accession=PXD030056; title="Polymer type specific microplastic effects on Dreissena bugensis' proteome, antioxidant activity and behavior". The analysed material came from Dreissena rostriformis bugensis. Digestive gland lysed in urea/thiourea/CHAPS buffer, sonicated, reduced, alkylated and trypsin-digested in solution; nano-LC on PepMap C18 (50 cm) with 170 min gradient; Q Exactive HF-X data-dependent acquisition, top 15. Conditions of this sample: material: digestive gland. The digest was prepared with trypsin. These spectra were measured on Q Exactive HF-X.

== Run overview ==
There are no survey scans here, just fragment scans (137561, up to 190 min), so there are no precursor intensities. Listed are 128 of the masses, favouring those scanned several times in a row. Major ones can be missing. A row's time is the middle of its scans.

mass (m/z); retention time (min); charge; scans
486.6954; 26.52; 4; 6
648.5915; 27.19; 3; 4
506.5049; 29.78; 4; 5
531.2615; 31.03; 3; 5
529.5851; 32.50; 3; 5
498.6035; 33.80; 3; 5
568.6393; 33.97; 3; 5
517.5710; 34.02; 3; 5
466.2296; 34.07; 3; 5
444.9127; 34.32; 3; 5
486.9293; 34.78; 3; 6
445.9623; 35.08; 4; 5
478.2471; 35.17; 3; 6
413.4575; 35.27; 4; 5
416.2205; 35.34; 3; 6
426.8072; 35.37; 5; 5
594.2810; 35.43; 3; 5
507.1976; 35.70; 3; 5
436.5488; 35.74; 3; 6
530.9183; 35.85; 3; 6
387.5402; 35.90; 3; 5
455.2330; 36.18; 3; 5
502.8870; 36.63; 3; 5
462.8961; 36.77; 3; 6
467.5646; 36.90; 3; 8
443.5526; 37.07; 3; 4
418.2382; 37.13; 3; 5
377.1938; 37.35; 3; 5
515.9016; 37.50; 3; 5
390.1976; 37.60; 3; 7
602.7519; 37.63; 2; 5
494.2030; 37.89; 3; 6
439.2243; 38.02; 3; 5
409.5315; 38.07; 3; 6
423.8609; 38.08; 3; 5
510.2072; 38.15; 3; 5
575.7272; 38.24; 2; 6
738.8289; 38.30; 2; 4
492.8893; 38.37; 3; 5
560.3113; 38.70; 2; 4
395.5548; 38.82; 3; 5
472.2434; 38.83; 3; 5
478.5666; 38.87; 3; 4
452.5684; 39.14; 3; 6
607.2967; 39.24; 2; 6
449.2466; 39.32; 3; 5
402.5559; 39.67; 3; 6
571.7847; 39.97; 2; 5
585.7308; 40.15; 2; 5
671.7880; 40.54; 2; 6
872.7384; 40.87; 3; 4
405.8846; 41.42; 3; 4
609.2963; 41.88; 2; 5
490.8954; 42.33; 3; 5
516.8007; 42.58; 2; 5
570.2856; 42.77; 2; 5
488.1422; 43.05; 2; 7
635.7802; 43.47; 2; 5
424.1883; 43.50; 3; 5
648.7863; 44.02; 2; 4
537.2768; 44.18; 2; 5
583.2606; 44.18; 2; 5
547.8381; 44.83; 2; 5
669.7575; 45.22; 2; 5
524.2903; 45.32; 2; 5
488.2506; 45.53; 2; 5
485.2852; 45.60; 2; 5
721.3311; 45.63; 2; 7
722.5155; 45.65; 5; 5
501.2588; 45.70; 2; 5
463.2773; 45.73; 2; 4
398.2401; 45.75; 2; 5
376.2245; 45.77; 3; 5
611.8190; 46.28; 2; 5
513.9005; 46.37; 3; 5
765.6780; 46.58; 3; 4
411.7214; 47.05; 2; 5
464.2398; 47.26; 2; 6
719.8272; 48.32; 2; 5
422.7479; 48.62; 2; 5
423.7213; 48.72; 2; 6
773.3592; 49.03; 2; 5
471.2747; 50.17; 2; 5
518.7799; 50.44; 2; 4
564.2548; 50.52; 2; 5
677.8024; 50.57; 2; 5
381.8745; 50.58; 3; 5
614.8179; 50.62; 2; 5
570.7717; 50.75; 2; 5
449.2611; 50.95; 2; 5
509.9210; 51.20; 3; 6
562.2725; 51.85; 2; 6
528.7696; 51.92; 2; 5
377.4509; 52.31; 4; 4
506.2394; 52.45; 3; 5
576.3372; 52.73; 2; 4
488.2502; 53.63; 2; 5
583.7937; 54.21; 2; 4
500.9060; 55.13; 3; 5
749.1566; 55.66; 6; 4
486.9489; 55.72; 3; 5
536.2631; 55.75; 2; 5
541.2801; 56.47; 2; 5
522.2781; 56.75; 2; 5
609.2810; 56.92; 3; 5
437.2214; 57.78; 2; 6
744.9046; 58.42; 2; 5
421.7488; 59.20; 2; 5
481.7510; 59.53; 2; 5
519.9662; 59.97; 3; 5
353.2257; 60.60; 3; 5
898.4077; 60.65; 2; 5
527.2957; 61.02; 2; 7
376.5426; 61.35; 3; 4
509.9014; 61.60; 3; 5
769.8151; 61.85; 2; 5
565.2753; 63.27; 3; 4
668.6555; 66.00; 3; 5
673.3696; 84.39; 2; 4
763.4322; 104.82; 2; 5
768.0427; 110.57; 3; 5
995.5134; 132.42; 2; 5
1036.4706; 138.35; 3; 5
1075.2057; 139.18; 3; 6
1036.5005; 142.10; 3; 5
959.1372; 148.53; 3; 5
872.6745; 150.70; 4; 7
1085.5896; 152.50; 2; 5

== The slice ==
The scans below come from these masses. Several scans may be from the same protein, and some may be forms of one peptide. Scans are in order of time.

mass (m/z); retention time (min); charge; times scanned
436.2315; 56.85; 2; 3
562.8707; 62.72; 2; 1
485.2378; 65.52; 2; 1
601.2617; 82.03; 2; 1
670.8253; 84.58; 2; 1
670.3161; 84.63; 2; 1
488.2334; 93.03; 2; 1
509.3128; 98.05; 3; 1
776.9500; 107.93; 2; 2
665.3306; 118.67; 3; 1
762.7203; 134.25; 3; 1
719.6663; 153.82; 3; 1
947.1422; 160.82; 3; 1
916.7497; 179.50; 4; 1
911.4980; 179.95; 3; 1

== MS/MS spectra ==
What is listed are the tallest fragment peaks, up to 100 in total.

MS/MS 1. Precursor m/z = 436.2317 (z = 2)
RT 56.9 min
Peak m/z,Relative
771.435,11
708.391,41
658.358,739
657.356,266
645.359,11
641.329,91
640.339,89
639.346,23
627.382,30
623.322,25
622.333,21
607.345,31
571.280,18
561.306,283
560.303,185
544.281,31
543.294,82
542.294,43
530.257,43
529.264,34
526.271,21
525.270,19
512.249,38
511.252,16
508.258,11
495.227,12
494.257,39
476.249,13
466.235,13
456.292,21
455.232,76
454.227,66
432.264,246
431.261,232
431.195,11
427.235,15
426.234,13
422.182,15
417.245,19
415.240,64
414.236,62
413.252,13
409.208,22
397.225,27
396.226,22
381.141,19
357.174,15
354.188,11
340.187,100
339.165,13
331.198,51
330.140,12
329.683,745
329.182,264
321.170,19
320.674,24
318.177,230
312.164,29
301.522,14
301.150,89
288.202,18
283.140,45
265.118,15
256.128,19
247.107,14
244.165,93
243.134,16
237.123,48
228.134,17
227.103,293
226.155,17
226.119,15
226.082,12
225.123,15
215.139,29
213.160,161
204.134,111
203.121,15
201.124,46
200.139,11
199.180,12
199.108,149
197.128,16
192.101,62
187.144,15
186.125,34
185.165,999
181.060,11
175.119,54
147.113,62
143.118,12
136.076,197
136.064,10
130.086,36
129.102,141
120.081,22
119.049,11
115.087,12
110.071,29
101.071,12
Candidate peptides: none found

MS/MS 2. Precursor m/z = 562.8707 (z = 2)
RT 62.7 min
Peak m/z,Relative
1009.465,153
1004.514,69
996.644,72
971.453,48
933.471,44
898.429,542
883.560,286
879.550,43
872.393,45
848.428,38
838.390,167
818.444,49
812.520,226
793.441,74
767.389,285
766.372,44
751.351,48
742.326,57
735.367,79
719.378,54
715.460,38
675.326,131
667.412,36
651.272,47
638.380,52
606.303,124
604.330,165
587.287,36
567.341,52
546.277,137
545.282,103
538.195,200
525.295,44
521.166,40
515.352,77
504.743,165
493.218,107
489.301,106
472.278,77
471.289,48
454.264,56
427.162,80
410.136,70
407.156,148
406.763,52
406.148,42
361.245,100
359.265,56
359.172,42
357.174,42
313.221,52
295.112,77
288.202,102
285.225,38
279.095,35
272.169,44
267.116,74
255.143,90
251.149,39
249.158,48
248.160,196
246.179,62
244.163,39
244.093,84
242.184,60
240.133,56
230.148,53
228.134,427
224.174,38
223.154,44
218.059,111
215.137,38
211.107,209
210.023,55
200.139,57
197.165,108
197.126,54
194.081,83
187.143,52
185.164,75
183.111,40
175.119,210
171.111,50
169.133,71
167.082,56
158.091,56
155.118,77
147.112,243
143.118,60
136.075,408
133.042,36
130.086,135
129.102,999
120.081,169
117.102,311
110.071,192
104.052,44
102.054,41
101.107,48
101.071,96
Candidate peptides:
  KIAPTVGVLVK: fairly high
From: Mitochondria-eating protein (DPMN_104258, A0A9D4HCR6, Dreissena polymorpha)
Assignments:
| m/z | ion |
|---|---|
| 101.107 | a1 |
| 129.102 | y1-H2O |
| 130.086 | y1-NH3 |
| 147.112 | y1 |
| 224.174 | b2-H2O |
| 242.184 | b2 |
| 246.179 | y2 |
| 285.225 | a3 |
| 313.221 | b3 |
| 359.265 | y3 |
| 406.763 | y8²⁺ |
| 515.352 | y5 |
| 667.412 | b7 |
| 715.460 | y7 |
| 812.520 | y8 |
| 879.550 | b9 |
| 883.560 | y9 |
| 996.644 | y10 |

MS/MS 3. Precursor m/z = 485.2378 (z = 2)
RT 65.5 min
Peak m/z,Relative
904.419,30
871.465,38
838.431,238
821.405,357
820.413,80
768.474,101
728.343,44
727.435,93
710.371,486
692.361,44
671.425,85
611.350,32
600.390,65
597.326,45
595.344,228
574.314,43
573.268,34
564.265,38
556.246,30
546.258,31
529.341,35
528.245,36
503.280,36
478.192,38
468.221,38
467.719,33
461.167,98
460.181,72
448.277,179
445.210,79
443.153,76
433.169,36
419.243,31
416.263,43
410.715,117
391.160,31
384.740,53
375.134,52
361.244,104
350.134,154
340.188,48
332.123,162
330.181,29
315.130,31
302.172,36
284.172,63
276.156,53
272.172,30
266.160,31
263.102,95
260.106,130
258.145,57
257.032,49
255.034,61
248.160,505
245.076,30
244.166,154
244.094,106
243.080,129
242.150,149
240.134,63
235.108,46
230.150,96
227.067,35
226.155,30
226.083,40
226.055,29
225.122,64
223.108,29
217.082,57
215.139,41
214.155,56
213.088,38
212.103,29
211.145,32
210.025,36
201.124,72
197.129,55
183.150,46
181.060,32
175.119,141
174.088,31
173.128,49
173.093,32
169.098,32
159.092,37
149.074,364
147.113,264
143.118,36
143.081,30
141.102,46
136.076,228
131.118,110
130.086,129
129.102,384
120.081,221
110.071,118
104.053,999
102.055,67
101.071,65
Candidate peptides:
  MQDFSITK: high
From: Vitellinogen open beta-sheet domain-containing protein (DPMN_105046, A0A9D4HE49, Dreissena polymorpha)
Assignments:
| m/z | ion |
|---|---|
| 101.071 | Imm-Q |
| 104.053 | Imm-M |
| 120.081 | Imm-F |
| 129.102 | y1-H2O |
| 130.086 | y1-NH3 |
| 147.113 | y1 |
| 173.128 | internal SI-CO |
| 197.129 | internal IT-H2O |
| 201.124 | internal SI |
| 215.139 | internal IT |
| 230.150 | y2-H2O |
| 235.108 | internal FS |
| 243.080 | b2-NH3 |
| 244.094 | internal QD |
| 248.160 | y2 |
| 260.106 | b2 |
| 263.102 | internal DF |
| 302.172 | internal SIT |
| 332.123 | internal DFS-H2O |
| 350.134 | internal DFS |
| 361.244 | y3 |
| 375.134 | b3 |
| 391.160 | internal QDF |
| 410.715 | y7-H2O²⁺ |
| 448.277 | y4 |
| 478.192 | internal QDFS |
| 595.344 | y5 |
| 692.361 | y6-H2O |
| 710.371 | y6 |
| 820.413 | y7-H2O |
| 821.405 | y7-NH3 |
| 838.431 | y7 |

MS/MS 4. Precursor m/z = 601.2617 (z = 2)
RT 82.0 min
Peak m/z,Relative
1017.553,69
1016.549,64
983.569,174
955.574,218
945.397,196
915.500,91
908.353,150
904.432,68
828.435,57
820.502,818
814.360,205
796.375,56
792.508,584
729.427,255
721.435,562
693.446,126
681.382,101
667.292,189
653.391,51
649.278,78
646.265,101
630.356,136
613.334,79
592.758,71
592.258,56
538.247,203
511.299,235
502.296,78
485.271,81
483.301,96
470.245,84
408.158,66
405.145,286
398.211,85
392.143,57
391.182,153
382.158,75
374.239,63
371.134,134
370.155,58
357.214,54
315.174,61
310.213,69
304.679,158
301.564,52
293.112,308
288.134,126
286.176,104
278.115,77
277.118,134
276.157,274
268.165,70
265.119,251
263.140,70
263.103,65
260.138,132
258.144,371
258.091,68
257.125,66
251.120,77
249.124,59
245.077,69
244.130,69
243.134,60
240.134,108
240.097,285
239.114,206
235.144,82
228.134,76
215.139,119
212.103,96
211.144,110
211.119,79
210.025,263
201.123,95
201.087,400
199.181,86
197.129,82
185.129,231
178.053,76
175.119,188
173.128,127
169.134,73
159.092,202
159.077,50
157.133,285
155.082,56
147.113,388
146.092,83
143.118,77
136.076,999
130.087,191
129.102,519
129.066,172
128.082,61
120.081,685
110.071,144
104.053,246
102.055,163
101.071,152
Candidate peptides:
  QQMFEFDEK: high
From: Ubiquitin carboxyl-terminal hydrolase (DPMN_151947, A0A9D4J7G5, Dreissena polymorpha)
Assignments:
| m/z | ion |
|---|---|
| 101.071 | a1 |
| 102.055 | Imm-E |
| 104.053 | Imm-M |
| 120.081 | Imm-F |
| 129.102 | y1-H2O |
| 130.087 | y1-NH3 |
| 147.113 | y1 |
| 239.114 | b2-H2O |
| 240.097 | b2-NH3 |
| 257.125 | b2 |
| 258.144 | y2-H2O |
| 276.157 | y2 |
| 370.155 | b3-H2O |
| 371.134 | b3-NH3 |
| 391.182 | y3 |
| 392.143 | internal EFD |
| 408.158 | internal MFE |
| 538.247 | y4 |
| 592.258 | precursor-H2O²⁺ |
| 592.758 | precursor-H2O²⁺ 13C |
| 646.265 | b5-H2O |
| 649.278 | y5-H2O |
| 667.292 | y5 |
| 814.360 | y6 |
| 908.353 | b7-H2O |
| 945.397 | y7 |

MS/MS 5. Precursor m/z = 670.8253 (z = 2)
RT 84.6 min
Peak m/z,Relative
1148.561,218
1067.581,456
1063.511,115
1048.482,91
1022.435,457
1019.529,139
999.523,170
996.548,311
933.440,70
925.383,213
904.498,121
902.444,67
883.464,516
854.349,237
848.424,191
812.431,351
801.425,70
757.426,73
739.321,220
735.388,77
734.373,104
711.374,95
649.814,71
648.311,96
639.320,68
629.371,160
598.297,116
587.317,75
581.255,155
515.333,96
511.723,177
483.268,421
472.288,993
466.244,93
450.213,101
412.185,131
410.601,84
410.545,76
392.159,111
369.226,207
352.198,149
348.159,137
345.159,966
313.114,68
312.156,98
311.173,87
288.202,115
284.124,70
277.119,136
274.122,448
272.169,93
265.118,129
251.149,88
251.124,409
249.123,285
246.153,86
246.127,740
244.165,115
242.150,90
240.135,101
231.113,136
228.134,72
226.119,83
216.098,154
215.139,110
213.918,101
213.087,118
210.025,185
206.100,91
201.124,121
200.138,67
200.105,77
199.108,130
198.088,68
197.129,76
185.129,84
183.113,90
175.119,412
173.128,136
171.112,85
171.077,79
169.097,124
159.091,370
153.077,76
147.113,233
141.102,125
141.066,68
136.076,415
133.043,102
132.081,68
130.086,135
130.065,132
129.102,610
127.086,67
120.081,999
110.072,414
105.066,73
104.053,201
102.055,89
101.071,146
Candidate peptides:
  EFSQNFDPSLR selected as M+1: medium
From: Ubiquitin carboxyl-terminal hydrolase (DPMN_151947, A0A9D4J7G5, Dreissena polymorpha), if the peptide is right
Assignments:
| m/z | ion |
|---|---|
| 101.071 | Imm-Q |
| 102.055 | a1 |
| 120.081 | Imm-F |
| 175.119 | y1 |
| 249.123 | a2 |
| 277.119 | b2 |
| 288.202 | y2 |
| 472.288 | y4 |
| 587.317 | y5 |
| 734.373 | y6 |
| 848.424 | y7 |
| 1063.511 | y9 |

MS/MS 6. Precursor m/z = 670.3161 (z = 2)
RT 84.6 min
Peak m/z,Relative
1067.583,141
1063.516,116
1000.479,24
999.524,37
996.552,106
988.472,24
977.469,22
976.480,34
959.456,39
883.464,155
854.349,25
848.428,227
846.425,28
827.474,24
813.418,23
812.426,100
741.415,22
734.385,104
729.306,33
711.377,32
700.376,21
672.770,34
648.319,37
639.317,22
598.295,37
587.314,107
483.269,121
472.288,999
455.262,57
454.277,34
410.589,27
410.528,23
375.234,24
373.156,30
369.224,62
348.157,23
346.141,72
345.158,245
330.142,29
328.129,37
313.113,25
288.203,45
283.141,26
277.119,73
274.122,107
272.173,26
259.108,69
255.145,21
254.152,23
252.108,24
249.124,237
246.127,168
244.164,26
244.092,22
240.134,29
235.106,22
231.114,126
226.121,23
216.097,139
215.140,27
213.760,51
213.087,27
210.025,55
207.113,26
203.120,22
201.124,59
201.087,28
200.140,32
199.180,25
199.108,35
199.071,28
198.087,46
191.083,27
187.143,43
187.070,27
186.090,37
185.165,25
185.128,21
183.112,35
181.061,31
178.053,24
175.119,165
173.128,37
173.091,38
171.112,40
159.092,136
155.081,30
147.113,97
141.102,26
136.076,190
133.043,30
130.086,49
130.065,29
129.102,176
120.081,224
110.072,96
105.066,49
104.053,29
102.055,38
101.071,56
Candidate peptides:
  EFSQNFDPSLR: high
From: Ubiquitin carboxyl-terminal hydrolase (DPMN_151947, A0A9D4J7G5, Dreissena polymorpha)
Assignments:
| m/z | ion |
|---|---|
| 101.071 | Imm-Q |
| 102.055 | a1 |
| 120.081 | Imm-F |
| 175.119 | y1 |
| 249.124 | a2 |
| 259.108 | b2-H2O |
| 277.119 | b2 |
| 288.203 | y2 |
| 330.142 | internal SQN |
| 346.141 | b3-H2O |
| 375.234 | y3 |
| 454.277 | y4-H2O |
| 455.262 | y4-NH3 |
| 472.288 | y4 |
| 587.314 | y5 |
| 734.385 | y6 |
| 848.428 | y7 |
| 959.456 | y8-NH3 |
| 976.480 | y8 |
| 1063.516 | y9 |

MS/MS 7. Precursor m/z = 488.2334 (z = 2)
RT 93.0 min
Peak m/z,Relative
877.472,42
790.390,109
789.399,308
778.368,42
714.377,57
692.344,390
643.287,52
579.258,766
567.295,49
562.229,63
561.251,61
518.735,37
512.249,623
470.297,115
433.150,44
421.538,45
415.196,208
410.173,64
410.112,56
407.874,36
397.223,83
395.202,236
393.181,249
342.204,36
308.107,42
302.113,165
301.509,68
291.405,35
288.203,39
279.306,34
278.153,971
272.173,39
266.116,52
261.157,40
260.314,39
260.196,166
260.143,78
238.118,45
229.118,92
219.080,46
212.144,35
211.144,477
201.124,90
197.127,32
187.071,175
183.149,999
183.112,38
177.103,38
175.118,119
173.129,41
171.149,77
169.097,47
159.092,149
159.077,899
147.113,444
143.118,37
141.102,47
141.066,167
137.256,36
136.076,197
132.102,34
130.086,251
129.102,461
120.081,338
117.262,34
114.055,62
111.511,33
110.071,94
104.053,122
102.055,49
Candidate peptides:
  DAPIWDMK: high
From: Uncharacterized protein (DPMN_107734, A0A9D4K786, Dreissena polymorpha)
Assignments:
| m/z | ion |
|---|---|
| 104.053 | Imm-M |
| 129.102 | y1-H2O |
| 130.086 | y1-NH3 |
| 141.102 | internal AP-CO |
| 147.113 | y1 |
| 159.077 | a2 |
| 159.092 | Imm-W |
| 169.097 | internal AP |
| 183.149 | internal PI-CO |
| 187.071 | b2 |
| 211.144 | internal PI |
| 260.143 | y2-H2O |
| 266.116 | b3-H2O |
| 278.153 | y2 |
| 302.113 | internal WD |
| 393.181 | y3 |
| 395.202 | y6²⁺ |
| 397.223 | internal PIW |
| 415.196 | internal IWD |
| 512.249 | internal PIWD |
| 561.251 | y4-H2O |
| 562.229 | y4-NH3 |
| 579.258 | y4 |
| 643.287 | internal PIWDM |
| 692.344 | y5 |
| 789.399 | y6 |

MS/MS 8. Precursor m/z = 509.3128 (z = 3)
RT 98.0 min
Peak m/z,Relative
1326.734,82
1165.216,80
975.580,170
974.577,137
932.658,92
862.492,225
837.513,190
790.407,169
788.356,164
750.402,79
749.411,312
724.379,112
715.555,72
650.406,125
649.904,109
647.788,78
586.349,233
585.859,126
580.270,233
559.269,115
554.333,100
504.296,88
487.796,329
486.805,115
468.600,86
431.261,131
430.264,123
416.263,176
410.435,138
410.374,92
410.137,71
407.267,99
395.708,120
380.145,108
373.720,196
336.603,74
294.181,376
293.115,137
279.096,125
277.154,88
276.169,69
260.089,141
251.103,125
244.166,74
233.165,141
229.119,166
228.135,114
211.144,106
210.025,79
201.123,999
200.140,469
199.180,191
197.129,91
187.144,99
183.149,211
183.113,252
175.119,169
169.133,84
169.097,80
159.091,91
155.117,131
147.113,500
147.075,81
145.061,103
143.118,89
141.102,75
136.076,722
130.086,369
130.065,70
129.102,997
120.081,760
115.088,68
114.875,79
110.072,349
Candidate peptides:
  NLKPVHGLIFLFK: high
From: Ubiquitin carboxyl-terminal hydrolase (DPMN_151947, A0A9D4J7G5, Dreissena polymorpha)
Assignments:
| m/z | ion |
|---|---|
| 110.072 | Imm-H |
| 120.081 | Imm-F |
| 129.102 | y1-H2O |
| 130.086 | y1-NH3 |
| 147.113 | y1 |
| 200.140 | a2 |
| 228.135 | b2 |
| 276.169 | y2-H2O |
| 277.154 | y2-NH3 |
| 294.181 | y2 |
| 373.720 | b7²⁺ |
| 407.267 | y3 |
| 430.264 | b8²⁺ |
| 486.805 | b9²⁺ |
| 487.796 | y8²⁺ |
| 504.296 | internal PVHGL |
| 554.333 | y4 |
| 585.859 | y10²⁺ |
| 649.904 | y11²⁺ |
| 650.406 | y11²⁺ 13C |
| 837.513 | y7 |
| 974.577 | y8 |

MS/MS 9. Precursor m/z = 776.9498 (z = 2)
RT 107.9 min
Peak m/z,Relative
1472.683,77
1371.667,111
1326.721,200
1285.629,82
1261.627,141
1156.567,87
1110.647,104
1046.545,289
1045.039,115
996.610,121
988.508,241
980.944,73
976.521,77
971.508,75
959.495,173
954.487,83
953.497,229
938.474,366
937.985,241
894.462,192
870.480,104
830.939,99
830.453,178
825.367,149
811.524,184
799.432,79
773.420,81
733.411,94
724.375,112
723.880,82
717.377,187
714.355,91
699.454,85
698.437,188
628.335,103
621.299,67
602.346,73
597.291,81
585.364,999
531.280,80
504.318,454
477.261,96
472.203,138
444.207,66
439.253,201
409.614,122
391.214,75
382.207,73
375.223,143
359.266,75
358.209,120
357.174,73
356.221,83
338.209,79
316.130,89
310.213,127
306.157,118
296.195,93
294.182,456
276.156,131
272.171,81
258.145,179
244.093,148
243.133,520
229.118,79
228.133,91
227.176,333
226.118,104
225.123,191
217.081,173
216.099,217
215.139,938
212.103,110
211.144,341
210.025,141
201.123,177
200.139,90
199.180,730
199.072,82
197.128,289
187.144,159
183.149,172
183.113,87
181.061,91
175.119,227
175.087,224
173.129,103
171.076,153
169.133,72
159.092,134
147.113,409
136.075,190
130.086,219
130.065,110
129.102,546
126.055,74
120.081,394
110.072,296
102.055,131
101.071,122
Candidate peptides:
  ILSENGQLLPLVEK: high
From: Ubiquitin carboxyl-terminal hydrolase (DPMN_151947, A0A9D4J7G5, Dreissena polymorpha)
Assignments:
| m/z | ion |
|---|---|
| 101.071 | Imm-Q |
| 102.055 | Imm-E |
| 129.102 | y1-H2O |
| 130.086 | y1-NH3 |
| 147.113 | y1 |
| 199.180 | a2 |
| 227.176 | b2 |
| 258.145 | y2-H2O |
| 276.156 | y2 |
| 296.195 | b3-H2O |
| 310.213 | internal PLV |
| 375.223 | y3 |
| 439.253 | internal PLVE |
| 444.207 | internal LSEN |
| 585.364 | y5 |
| 597.291 | b6-NH3 |
| 698.437 | y6 |
| 811.524 | y7 |
| 996.610 | y9 |
| 1110.647 | y10 |
| 1326.721 | y12 |

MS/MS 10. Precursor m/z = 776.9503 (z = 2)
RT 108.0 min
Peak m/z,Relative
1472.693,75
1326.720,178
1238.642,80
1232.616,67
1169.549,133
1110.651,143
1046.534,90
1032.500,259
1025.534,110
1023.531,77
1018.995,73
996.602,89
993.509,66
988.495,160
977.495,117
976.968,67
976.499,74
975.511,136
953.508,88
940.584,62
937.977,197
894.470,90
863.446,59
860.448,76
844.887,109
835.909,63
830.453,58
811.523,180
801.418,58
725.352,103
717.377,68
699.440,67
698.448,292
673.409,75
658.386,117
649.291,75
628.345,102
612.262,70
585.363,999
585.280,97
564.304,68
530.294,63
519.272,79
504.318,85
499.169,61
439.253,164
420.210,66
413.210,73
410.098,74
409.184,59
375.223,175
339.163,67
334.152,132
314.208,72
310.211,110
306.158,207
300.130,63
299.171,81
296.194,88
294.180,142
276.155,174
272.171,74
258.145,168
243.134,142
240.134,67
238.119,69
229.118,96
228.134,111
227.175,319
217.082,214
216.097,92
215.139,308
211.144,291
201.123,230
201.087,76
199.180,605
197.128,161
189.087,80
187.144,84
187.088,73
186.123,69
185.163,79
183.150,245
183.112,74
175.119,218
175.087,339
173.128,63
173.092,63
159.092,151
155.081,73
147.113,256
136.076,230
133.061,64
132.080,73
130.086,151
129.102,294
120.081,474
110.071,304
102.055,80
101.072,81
Same precursor as scan 9 and at about the same time. Recurring here: that scan's y2, y3, y5, y6, y7, y9, y10 and y12.
Candidate peptides:
  ILSENGQLLPLVEK: high
From: Ubiquitin carboxyl-terminal hydrolase (DPMN_151947, A0A9D4J7G5, Dreissena polymorpha)
Assignments:
| m/z | ion |
|---|---|
| 101.072 | Imm-Q |
| 102.055 | Imm-E |
| 129.102 | y1-H2O |
| 130.086 | y1-NH3 |
| 147.113 | y1 |
| 199.180 | a2 |
| 227.175 | b2 |
| 258.145 | y2-H2O |
| 276.155 | y2 |
| 296.194 | b3-H2O |
| 299.171 | internal GQL |
| 300.130 | internal NGQ |
| 310.211 | internal PLV |
| 314.208 | b3 |
| 375.223 | y3 |
| 439.253 | internal PLVE |
| 585.363 | y5 |
| 698.448 | y6 |
| 725.352 | b7-NH3 |
| 811.523 | y7 |
| 996.602 | y9 |
| 1110.651 | y10 |
| 1326.720 | y12 |

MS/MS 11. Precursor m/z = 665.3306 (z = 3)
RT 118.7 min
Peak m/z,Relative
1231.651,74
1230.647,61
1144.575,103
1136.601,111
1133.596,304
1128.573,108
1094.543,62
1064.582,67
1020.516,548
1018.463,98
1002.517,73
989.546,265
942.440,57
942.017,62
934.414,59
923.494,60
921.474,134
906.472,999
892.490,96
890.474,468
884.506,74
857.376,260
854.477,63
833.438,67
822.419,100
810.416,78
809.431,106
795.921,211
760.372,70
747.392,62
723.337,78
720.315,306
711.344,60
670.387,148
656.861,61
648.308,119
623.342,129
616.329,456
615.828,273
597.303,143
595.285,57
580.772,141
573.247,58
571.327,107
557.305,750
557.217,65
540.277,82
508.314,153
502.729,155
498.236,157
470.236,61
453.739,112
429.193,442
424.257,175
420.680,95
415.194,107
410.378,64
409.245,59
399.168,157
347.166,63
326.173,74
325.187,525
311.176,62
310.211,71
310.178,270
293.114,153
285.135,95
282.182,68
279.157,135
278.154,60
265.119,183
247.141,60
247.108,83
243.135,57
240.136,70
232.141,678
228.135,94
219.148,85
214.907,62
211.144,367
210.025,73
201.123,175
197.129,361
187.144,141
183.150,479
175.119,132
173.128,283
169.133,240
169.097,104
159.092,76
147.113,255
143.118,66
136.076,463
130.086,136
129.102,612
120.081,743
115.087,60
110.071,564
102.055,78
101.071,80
Candidate peptides:
  KDDDVFHFVGYIPIDGR selected as M+1: high
From: Ubiquitin carboxyl-terminal hydrolase (DPMN_151947, A0A9D4J7G5, Dreissena polymorpha)
Assignments:
| m/z | ion |
|---|---|
| 110.071 | Imm-H |
| 120.081 | Imm-F |
| 136.076 | Imm-Y |
| 175.119 | y1 |
| 232.141 | y2 |
| 279.157 | y5²⁺ |
| 326.173 | internal PID |
| 347.166 | y3 |
| 420.680 | b7-NH3²⁺ |
| 429.193 | b7²⁺ |
| 502.729 | b8²⁺ |
| 540.277 | y5-NH3 |
| 557.305 | y5 |
| 573.247 | b5 |
| 580.772 | b10²⁺ |
| 670.387 | y6 |
| 720.315 | b6 |
| 857.376 | b7 |
| 890.474 | y8 |
| 989.546 | y9 |
| 1136.601 | y10 |

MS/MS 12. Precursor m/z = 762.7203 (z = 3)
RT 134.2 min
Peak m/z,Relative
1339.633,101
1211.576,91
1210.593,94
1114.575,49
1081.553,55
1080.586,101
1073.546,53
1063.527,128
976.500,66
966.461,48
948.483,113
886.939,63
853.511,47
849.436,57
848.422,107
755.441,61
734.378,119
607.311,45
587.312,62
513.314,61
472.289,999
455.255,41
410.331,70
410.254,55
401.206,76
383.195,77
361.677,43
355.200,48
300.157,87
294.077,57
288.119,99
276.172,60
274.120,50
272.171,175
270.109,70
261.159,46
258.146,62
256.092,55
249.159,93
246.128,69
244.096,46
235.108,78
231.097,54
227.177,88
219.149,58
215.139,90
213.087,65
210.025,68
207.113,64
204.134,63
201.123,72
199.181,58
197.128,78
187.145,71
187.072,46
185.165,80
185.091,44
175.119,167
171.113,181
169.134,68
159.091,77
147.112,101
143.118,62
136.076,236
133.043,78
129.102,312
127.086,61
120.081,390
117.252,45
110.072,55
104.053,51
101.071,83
Relative to scan 6, the neutral mass is about 946.52 Da heavier. Shared peaks include scan 6's y1, y4, y5, y6, y7, y8 and y9.
Candidate peptides:
  LGETLSAFKEFSQNFDPSLR: high
From: Ubiquitin carboxyl-terminal hydrolase (DPMN_151947, A0A9D4J7G5, Dreissena polymorpha)
Assignments:
| m/z | ion |
|---|---|
| 101.071 | Imm-Q |
| 120.081 | Imm-F |
| 143.118 | a2 |
| 171.113 | b2 |
| 175.119 | y1 |
| 185.091 | internal PS |
| 187.072 | internal GE |
| 187.145 | internal TL-CO |
| 197.128 | internal TL-H2O |
| 201.123 | internal LS |
| 207.113 | internal FS-CO |
| 213.087 | internal DP |
| 215.139 | internal TL |
| 231.097 | internal ET |
| 235.108 | internal FS |
| 258.146 | internal KE |
| 270.109 | internal GET-H2O |
| 276.172 | internal FK |
| 288.119 | internal GET |
| 300.157 | b3 |
| 383.195 | b4-H2O |
| 401.206 | b4 |
| 455.255 | y4-NH3 |
| 472.289 | y4 |
| 587.312 | y5 |
| 734.378 | y6 |
| 848.422 | y7 |
| 886.939 | y15²⁺ |
| 976.500 | y8 |
| 1063.527 | y9 |
| 1210.593 | y10 |
| 1339.633 | y11 |

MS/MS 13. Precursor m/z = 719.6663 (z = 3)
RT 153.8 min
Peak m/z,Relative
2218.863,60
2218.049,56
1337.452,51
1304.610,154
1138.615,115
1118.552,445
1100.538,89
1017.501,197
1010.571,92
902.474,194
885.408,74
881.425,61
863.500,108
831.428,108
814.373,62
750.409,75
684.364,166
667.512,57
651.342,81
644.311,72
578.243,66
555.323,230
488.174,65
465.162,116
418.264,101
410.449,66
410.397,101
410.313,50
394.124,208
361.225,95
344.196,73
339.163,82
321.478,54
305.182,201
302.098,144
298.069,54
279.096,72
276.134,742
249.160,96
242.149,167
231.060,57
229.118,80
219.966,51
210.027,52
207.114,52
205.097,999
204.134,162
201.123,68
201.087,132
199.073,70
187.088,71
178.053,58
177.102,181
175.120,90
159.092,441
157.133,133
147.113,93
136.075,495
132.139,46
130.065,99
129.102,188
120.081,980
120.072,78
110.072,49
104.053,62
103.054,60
Candidate peptides:
  FGALYDDAWTDAFEHLTGK: high
From: a variant or close relative of Mitochondria-eating protein (DPMN_104258, A0A9D4HCR6, Dreissena polymorpha)
Assignments:
| m/z | ion |
|---|---|
| 110.072 | Imm-H |
| 120.081 | Imm-F |
| 129.102 | y1-H2O |
| 136.075 | Imm-Y |
| 147.113 | y1 |
| 159.092 | Imm-W |
| 177.102 | a2 |
| 187.088 | b2-H2O |
| 201.123 | y4-NH3²⁺ |
| 204.134 | y2 |
| 205.097 | b2 |
| 231.060 | internal DD |
| 242.149 | internal GAL |
| 276.134 | b3 |
| 279.096 | internal YD |
| 302.098 | internal DDA |
| 305.182 | y3 |
| 394.124 | internal YDD |
| 418.264 | y4 |
| 465.162 | internal YDDA |
| 488.174 | internal DDAW |
| 555.323 | y5 |
| 644.311 | y11-NH3²⁺ |
| 684.364 | y6 |
| 831.428 | y7 |
| 902.474 | y8 |
| 1017.501 | y9 |
| 1100.538 | y10-H2O |
| 1118.552 | y10 |
| 1304.610 | y11 |

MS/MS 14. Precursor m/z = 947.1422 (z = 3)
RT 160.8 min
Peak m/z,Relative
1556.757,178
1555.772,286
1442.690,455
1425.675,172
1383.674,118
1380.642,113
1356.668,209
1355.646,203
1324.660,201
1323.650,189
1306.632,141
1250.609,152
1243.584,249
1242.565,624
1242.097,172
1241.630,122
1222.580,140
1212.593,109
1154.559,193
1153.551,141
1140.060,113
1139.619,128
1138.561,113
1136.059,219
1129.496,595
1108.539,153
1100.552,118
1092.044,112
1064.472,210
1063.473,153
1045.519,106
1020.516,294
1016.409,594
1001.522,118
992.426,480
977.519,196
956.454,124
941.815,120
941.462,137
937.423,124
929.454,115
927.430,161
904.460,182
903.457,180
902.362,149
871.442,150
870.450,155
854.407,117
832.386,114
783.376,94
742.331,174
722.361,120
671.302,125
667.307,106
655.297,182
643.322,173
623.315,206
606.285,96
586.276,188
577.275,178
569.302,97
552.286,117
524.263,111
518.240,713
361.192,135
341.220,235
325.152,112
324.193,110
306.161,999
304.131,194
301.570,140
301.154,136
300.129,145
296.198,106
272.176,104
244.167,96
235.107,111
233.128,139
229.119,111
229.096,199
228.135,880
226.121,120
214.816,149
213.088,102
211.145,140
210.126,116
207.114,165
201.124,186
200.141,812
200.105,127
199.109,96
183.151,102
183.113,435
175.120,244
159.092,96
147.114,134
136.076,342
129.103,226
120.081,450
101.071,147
Candidate peptides:
  QVINNAC[+57.0215]ATQAILSILLNC[+57.0215]SHPDMR: high
From: Ubiquitin carboxyl-terminal hydrolase (DPMN_151947, A0A9D4J7G5, Dreissena polymorpha)
Assignments:
| m/z | ion |
|---|---|
| 101.071 | a1 |
| 175.120 | y1 |
| 183.113 | internal LS-H2O |
| 200.105 | internal QA |
| 200.141 | a2 |
| 201.124 | internal LS |
| 210.126 | b2-H2O |
| 213.088 | internal PD |
| 228.135 | b2 |
| 229.096 | internal NN |
| 300.129 | internal NNA |
| 301.154 | internal ATQ |
| 306.161 | y2 |
| 324.193 | b3-NH3 |
| 341.220 | b3 |
| 518.240 | y4 |
| 552.286 | b5-NH3 |
| 569.302 | b5 |
| 623.315 | b6-NH3 |
| 655.297 | y5 |
| 742.331 | y6 |
| 870.450 | y15²⁺ |
| 902.362 | y7 |
| 904.460 | y24³⁺ |
| 941.462 | precursor-NH3³⁺ |
| 1016.409 | y8 |
| 1020.516 | y18²⁺ |
| 1092.044 | y19-NH3²⁺ |
| 1100.552 | y19²⁺ |
| 1129.496 | y9 |
| 1136.059 | y20²⁺ |
| 1153.551 | b11-H2O |
| 1154.559 | b11-H2O 13C |
| 1242.565 | y10 |
| 1306.632 | y23²⁺ |
| 1324.660 | b24-NH3²⁺ |
| 1355.646 | y11 |
| 1425.675 | y12-NH3 |
| 1442.690 | y12 |
| 1555.772 | y13 |

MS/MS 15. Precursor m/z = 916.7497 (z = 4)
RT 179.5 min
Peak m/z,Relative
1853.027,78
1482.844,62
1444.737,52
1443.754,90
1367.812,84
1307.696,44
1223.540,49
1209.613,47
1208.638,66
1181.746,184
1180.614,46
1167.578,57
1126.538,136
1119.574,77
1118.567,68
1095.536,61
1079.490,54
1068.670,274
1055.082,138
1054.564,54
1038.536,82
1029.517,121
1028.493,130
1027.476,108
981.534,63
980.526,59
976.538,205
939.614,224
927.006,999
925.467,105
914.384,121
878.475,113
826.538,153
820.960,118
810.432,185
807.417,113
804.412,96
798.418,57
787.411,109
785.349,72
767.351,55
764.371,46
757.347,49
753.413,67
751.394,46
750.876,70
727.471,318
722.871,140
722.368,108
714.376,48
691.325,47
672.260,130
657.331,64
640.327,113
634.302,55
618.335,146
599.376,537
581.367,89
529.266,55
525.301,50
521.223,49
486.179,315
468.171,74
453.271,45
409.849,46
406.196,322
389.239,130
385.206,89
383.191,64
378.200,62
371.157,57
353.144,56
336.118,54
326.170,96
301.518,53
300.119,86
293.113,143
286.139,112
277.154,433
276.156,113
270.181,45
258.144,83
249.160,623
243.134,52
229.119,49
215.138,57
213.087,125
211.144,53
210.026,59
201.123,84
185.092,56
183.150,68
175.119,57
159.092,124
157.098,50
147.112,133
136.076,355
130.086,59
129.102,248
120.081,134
Candidate peptides:
  LYELDGLKE[+14.0157]GPID[+14.0157]LGAVPDSADWLELVKPILEK: low
  LYELDGLK[+14.0157]EGPID[+14.0157]LGAVPDSADWLELVKPILEK: very low
  LYELDGLK[+14.0157]E[+14.0157]GPIDLGAVPDSADWLELVKPILEK: very low
The site of the modification is ambiguous.
From: Ubiquitin carboxyl-terminal hydrolase (DPMN_151947, A0A9D4J7G5, Dreissena polymorpha)
Assignments for the leading candidate:
| m/z | ion |
|---|---|
| 129.102 | y1-H2O |
| 130.086 | y1-NH3 |
| 136.076 | Imm-Y |
| 147.112 | y1 |
| 159.092 | Imm-W |
| 183.150 | internal PI-CO |
| 185.092 | internal PD-CO |
| 201.123 | internal LD-CO |
| 211.144 | internal PI |
| 213.087 | internal PD |
| 215.138 | internal EL-CO |
| 229.119 | internal LD |
| 243.134 | internal EL |
| 249.160 | a2 |
| 258.144 | y2-H2O |
| 276.156 | y2 |
| 277.154 | b2 |
| 286.139 | internal LDG |
| 293.113 | internal YE |
| 300.119 | internal PDS |
| 371.157 | internal PDSA |
| 378.200 | a3 |
| 383.191 | internal AVPD |
| 389.239 | y3 |
| 406.196 | b3 |
| 453.271 | internal PID[+14.0157]L |
| 486.179 | internal PDSAD |
| 521.223 | internal YELD |
| 581.367 | y5-H2O |
| 599.376 | y5 |
| 618.335 | y16³⁺ |
| 634.302 | b5 |
| 672.260 | internal PDSADW |
| 691.325 | b6 |
| 727.471 | y6 |
| 804.412 | b7 |
| 820.960 | y14²⁺ |
| 826.538 | y7 |
| 878.475 | y15²⁺ |
| 927.006 | y16²⁺ |
| 939.614 | y8 |
| 976.538 | y17²⁺ |
| 1068.670 | y9 |
| 1181.746 | y10 |
| 1367.812 | y11 |
| 1482.844 | y12 |
| 1853.027 | y16 |

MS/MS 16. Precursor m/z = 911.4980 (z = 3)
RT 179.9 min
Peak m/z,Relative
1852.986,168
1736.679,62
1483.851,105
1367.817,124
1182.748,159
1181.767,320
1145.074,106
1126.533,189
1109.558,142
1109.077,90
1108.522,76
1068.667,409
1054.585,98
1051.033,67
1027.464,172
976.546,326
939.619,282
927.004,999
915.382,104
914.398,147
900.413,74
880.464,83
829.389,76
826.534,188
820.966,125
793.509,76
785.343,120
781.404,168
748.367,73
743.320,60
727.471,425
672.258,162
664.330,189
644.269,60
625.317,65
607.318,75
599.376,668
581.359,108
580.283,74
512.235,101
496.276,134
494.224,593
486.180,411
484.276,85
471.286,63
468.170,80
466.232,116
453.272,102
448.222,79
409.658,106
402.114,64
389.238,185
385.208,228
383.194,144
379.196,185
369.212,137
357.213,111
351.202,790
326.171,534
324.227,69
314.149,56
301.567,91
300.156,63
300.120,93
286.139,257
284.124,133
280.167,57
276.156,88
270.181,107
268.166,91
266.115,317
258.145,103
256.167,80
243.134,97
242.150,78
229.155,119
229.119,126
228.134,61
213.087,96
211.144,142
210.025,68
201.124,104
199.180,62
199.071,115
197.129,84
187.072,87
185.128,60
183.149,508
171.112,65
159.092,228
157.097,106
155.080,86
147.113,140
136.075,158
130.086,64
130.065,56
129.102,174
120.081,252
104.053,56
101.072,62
Candidate peptides: no confident match

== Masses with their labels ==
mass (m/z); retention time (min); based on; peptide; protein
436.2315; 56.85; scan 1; unknown; -
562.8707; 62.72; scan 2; KIAPTVGVLVK; Mitochondria-eating protein (A0A9D4HCR6)
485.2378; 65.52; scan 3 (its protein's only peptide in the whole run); MQDFSITK; Vitellinogen open beta-sheet domain-containing protein (A0A9D4HE49) (rests on one peptide)
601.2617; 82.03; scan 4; QQMFEFDEK; Ubiquitin carboxyl-terminal hydrolase (A0A9D4J7G5)
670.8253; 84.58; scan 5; EFSQNFDPSLR selected as M+1 (uncertain); Ubiquitin carboxyl-terminal hydrolase (A0A9D4J7G5), if the peptide is right
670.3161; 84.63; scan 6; EFSQNFDPSLR; Ubiquitin carboxyl-terminal hydrolase (A0A9D4J7G5)
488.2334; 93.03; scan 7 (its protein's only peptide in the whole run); DAPIWDMK; Uncharacterized protein (A0A9D4K786) (rests on one peptide)
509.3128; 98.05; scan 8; NLKPVHGLIFLFK; Ubiquitin carboxyl-terminal hydrolase (A0A9D4J7G5)
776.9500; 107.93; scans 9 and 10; ILSENGQLLPLVEK; Ubiquitin carboxyl-terminal hydrolase (A0A9D4J7G5)
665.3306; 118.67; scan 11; KDDDVFHFVGYIPIDGR selected as M+1; Ubiquitin carboxyl-terminal hydrolase (A0A9D4J7G5)
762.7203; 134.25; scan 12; LGETLSAFKEFSQNFDPSLR; Ubiquitin carboxyl-terminal hydrolase (A0A9D4J7G5)
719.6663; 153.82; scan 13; FGALYDDAWTDAFEHLTGK; a variant or close relative of Mitochondria-eating protein (A0A9D4HCR6)
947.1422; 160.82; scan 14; QVINNAC[+57.0215]ATQAILSILLNC[+57.0215]SHPDMR; Ubiquitin carboxyl-terminal hydrolase (A0A9D4J7G5)
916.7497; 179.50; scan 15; LYELDGLKE[+14.0157]GPID[+14.0157]LGAVPDSADWLELVKPILEK (site uncertain); Ubiquitin carboxyl-terminal hydrolase (A0A9D4J7G5)
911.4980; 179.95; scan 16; unknown; -

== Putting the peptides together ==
- Scans 2 and 13: 2 peptides of Mitochondria-eating protein (DPMN_104258, A0A9D4HCR6, Dreissena polymorpha) or of its close relatives.
- Scans 4, 6, 8, 9, 10, 11, 12, 14 and 15: 8 peptides of Ubiquitin carboxyl-terminal hydrolase (DPMN_151947, A0A9D4J7G5, Dreissena polymorpha). These scans cover residues 44-56, 81-125, 145-153, 157-206 and 294-307 of its 322 residues. Scan 5 may belong here too.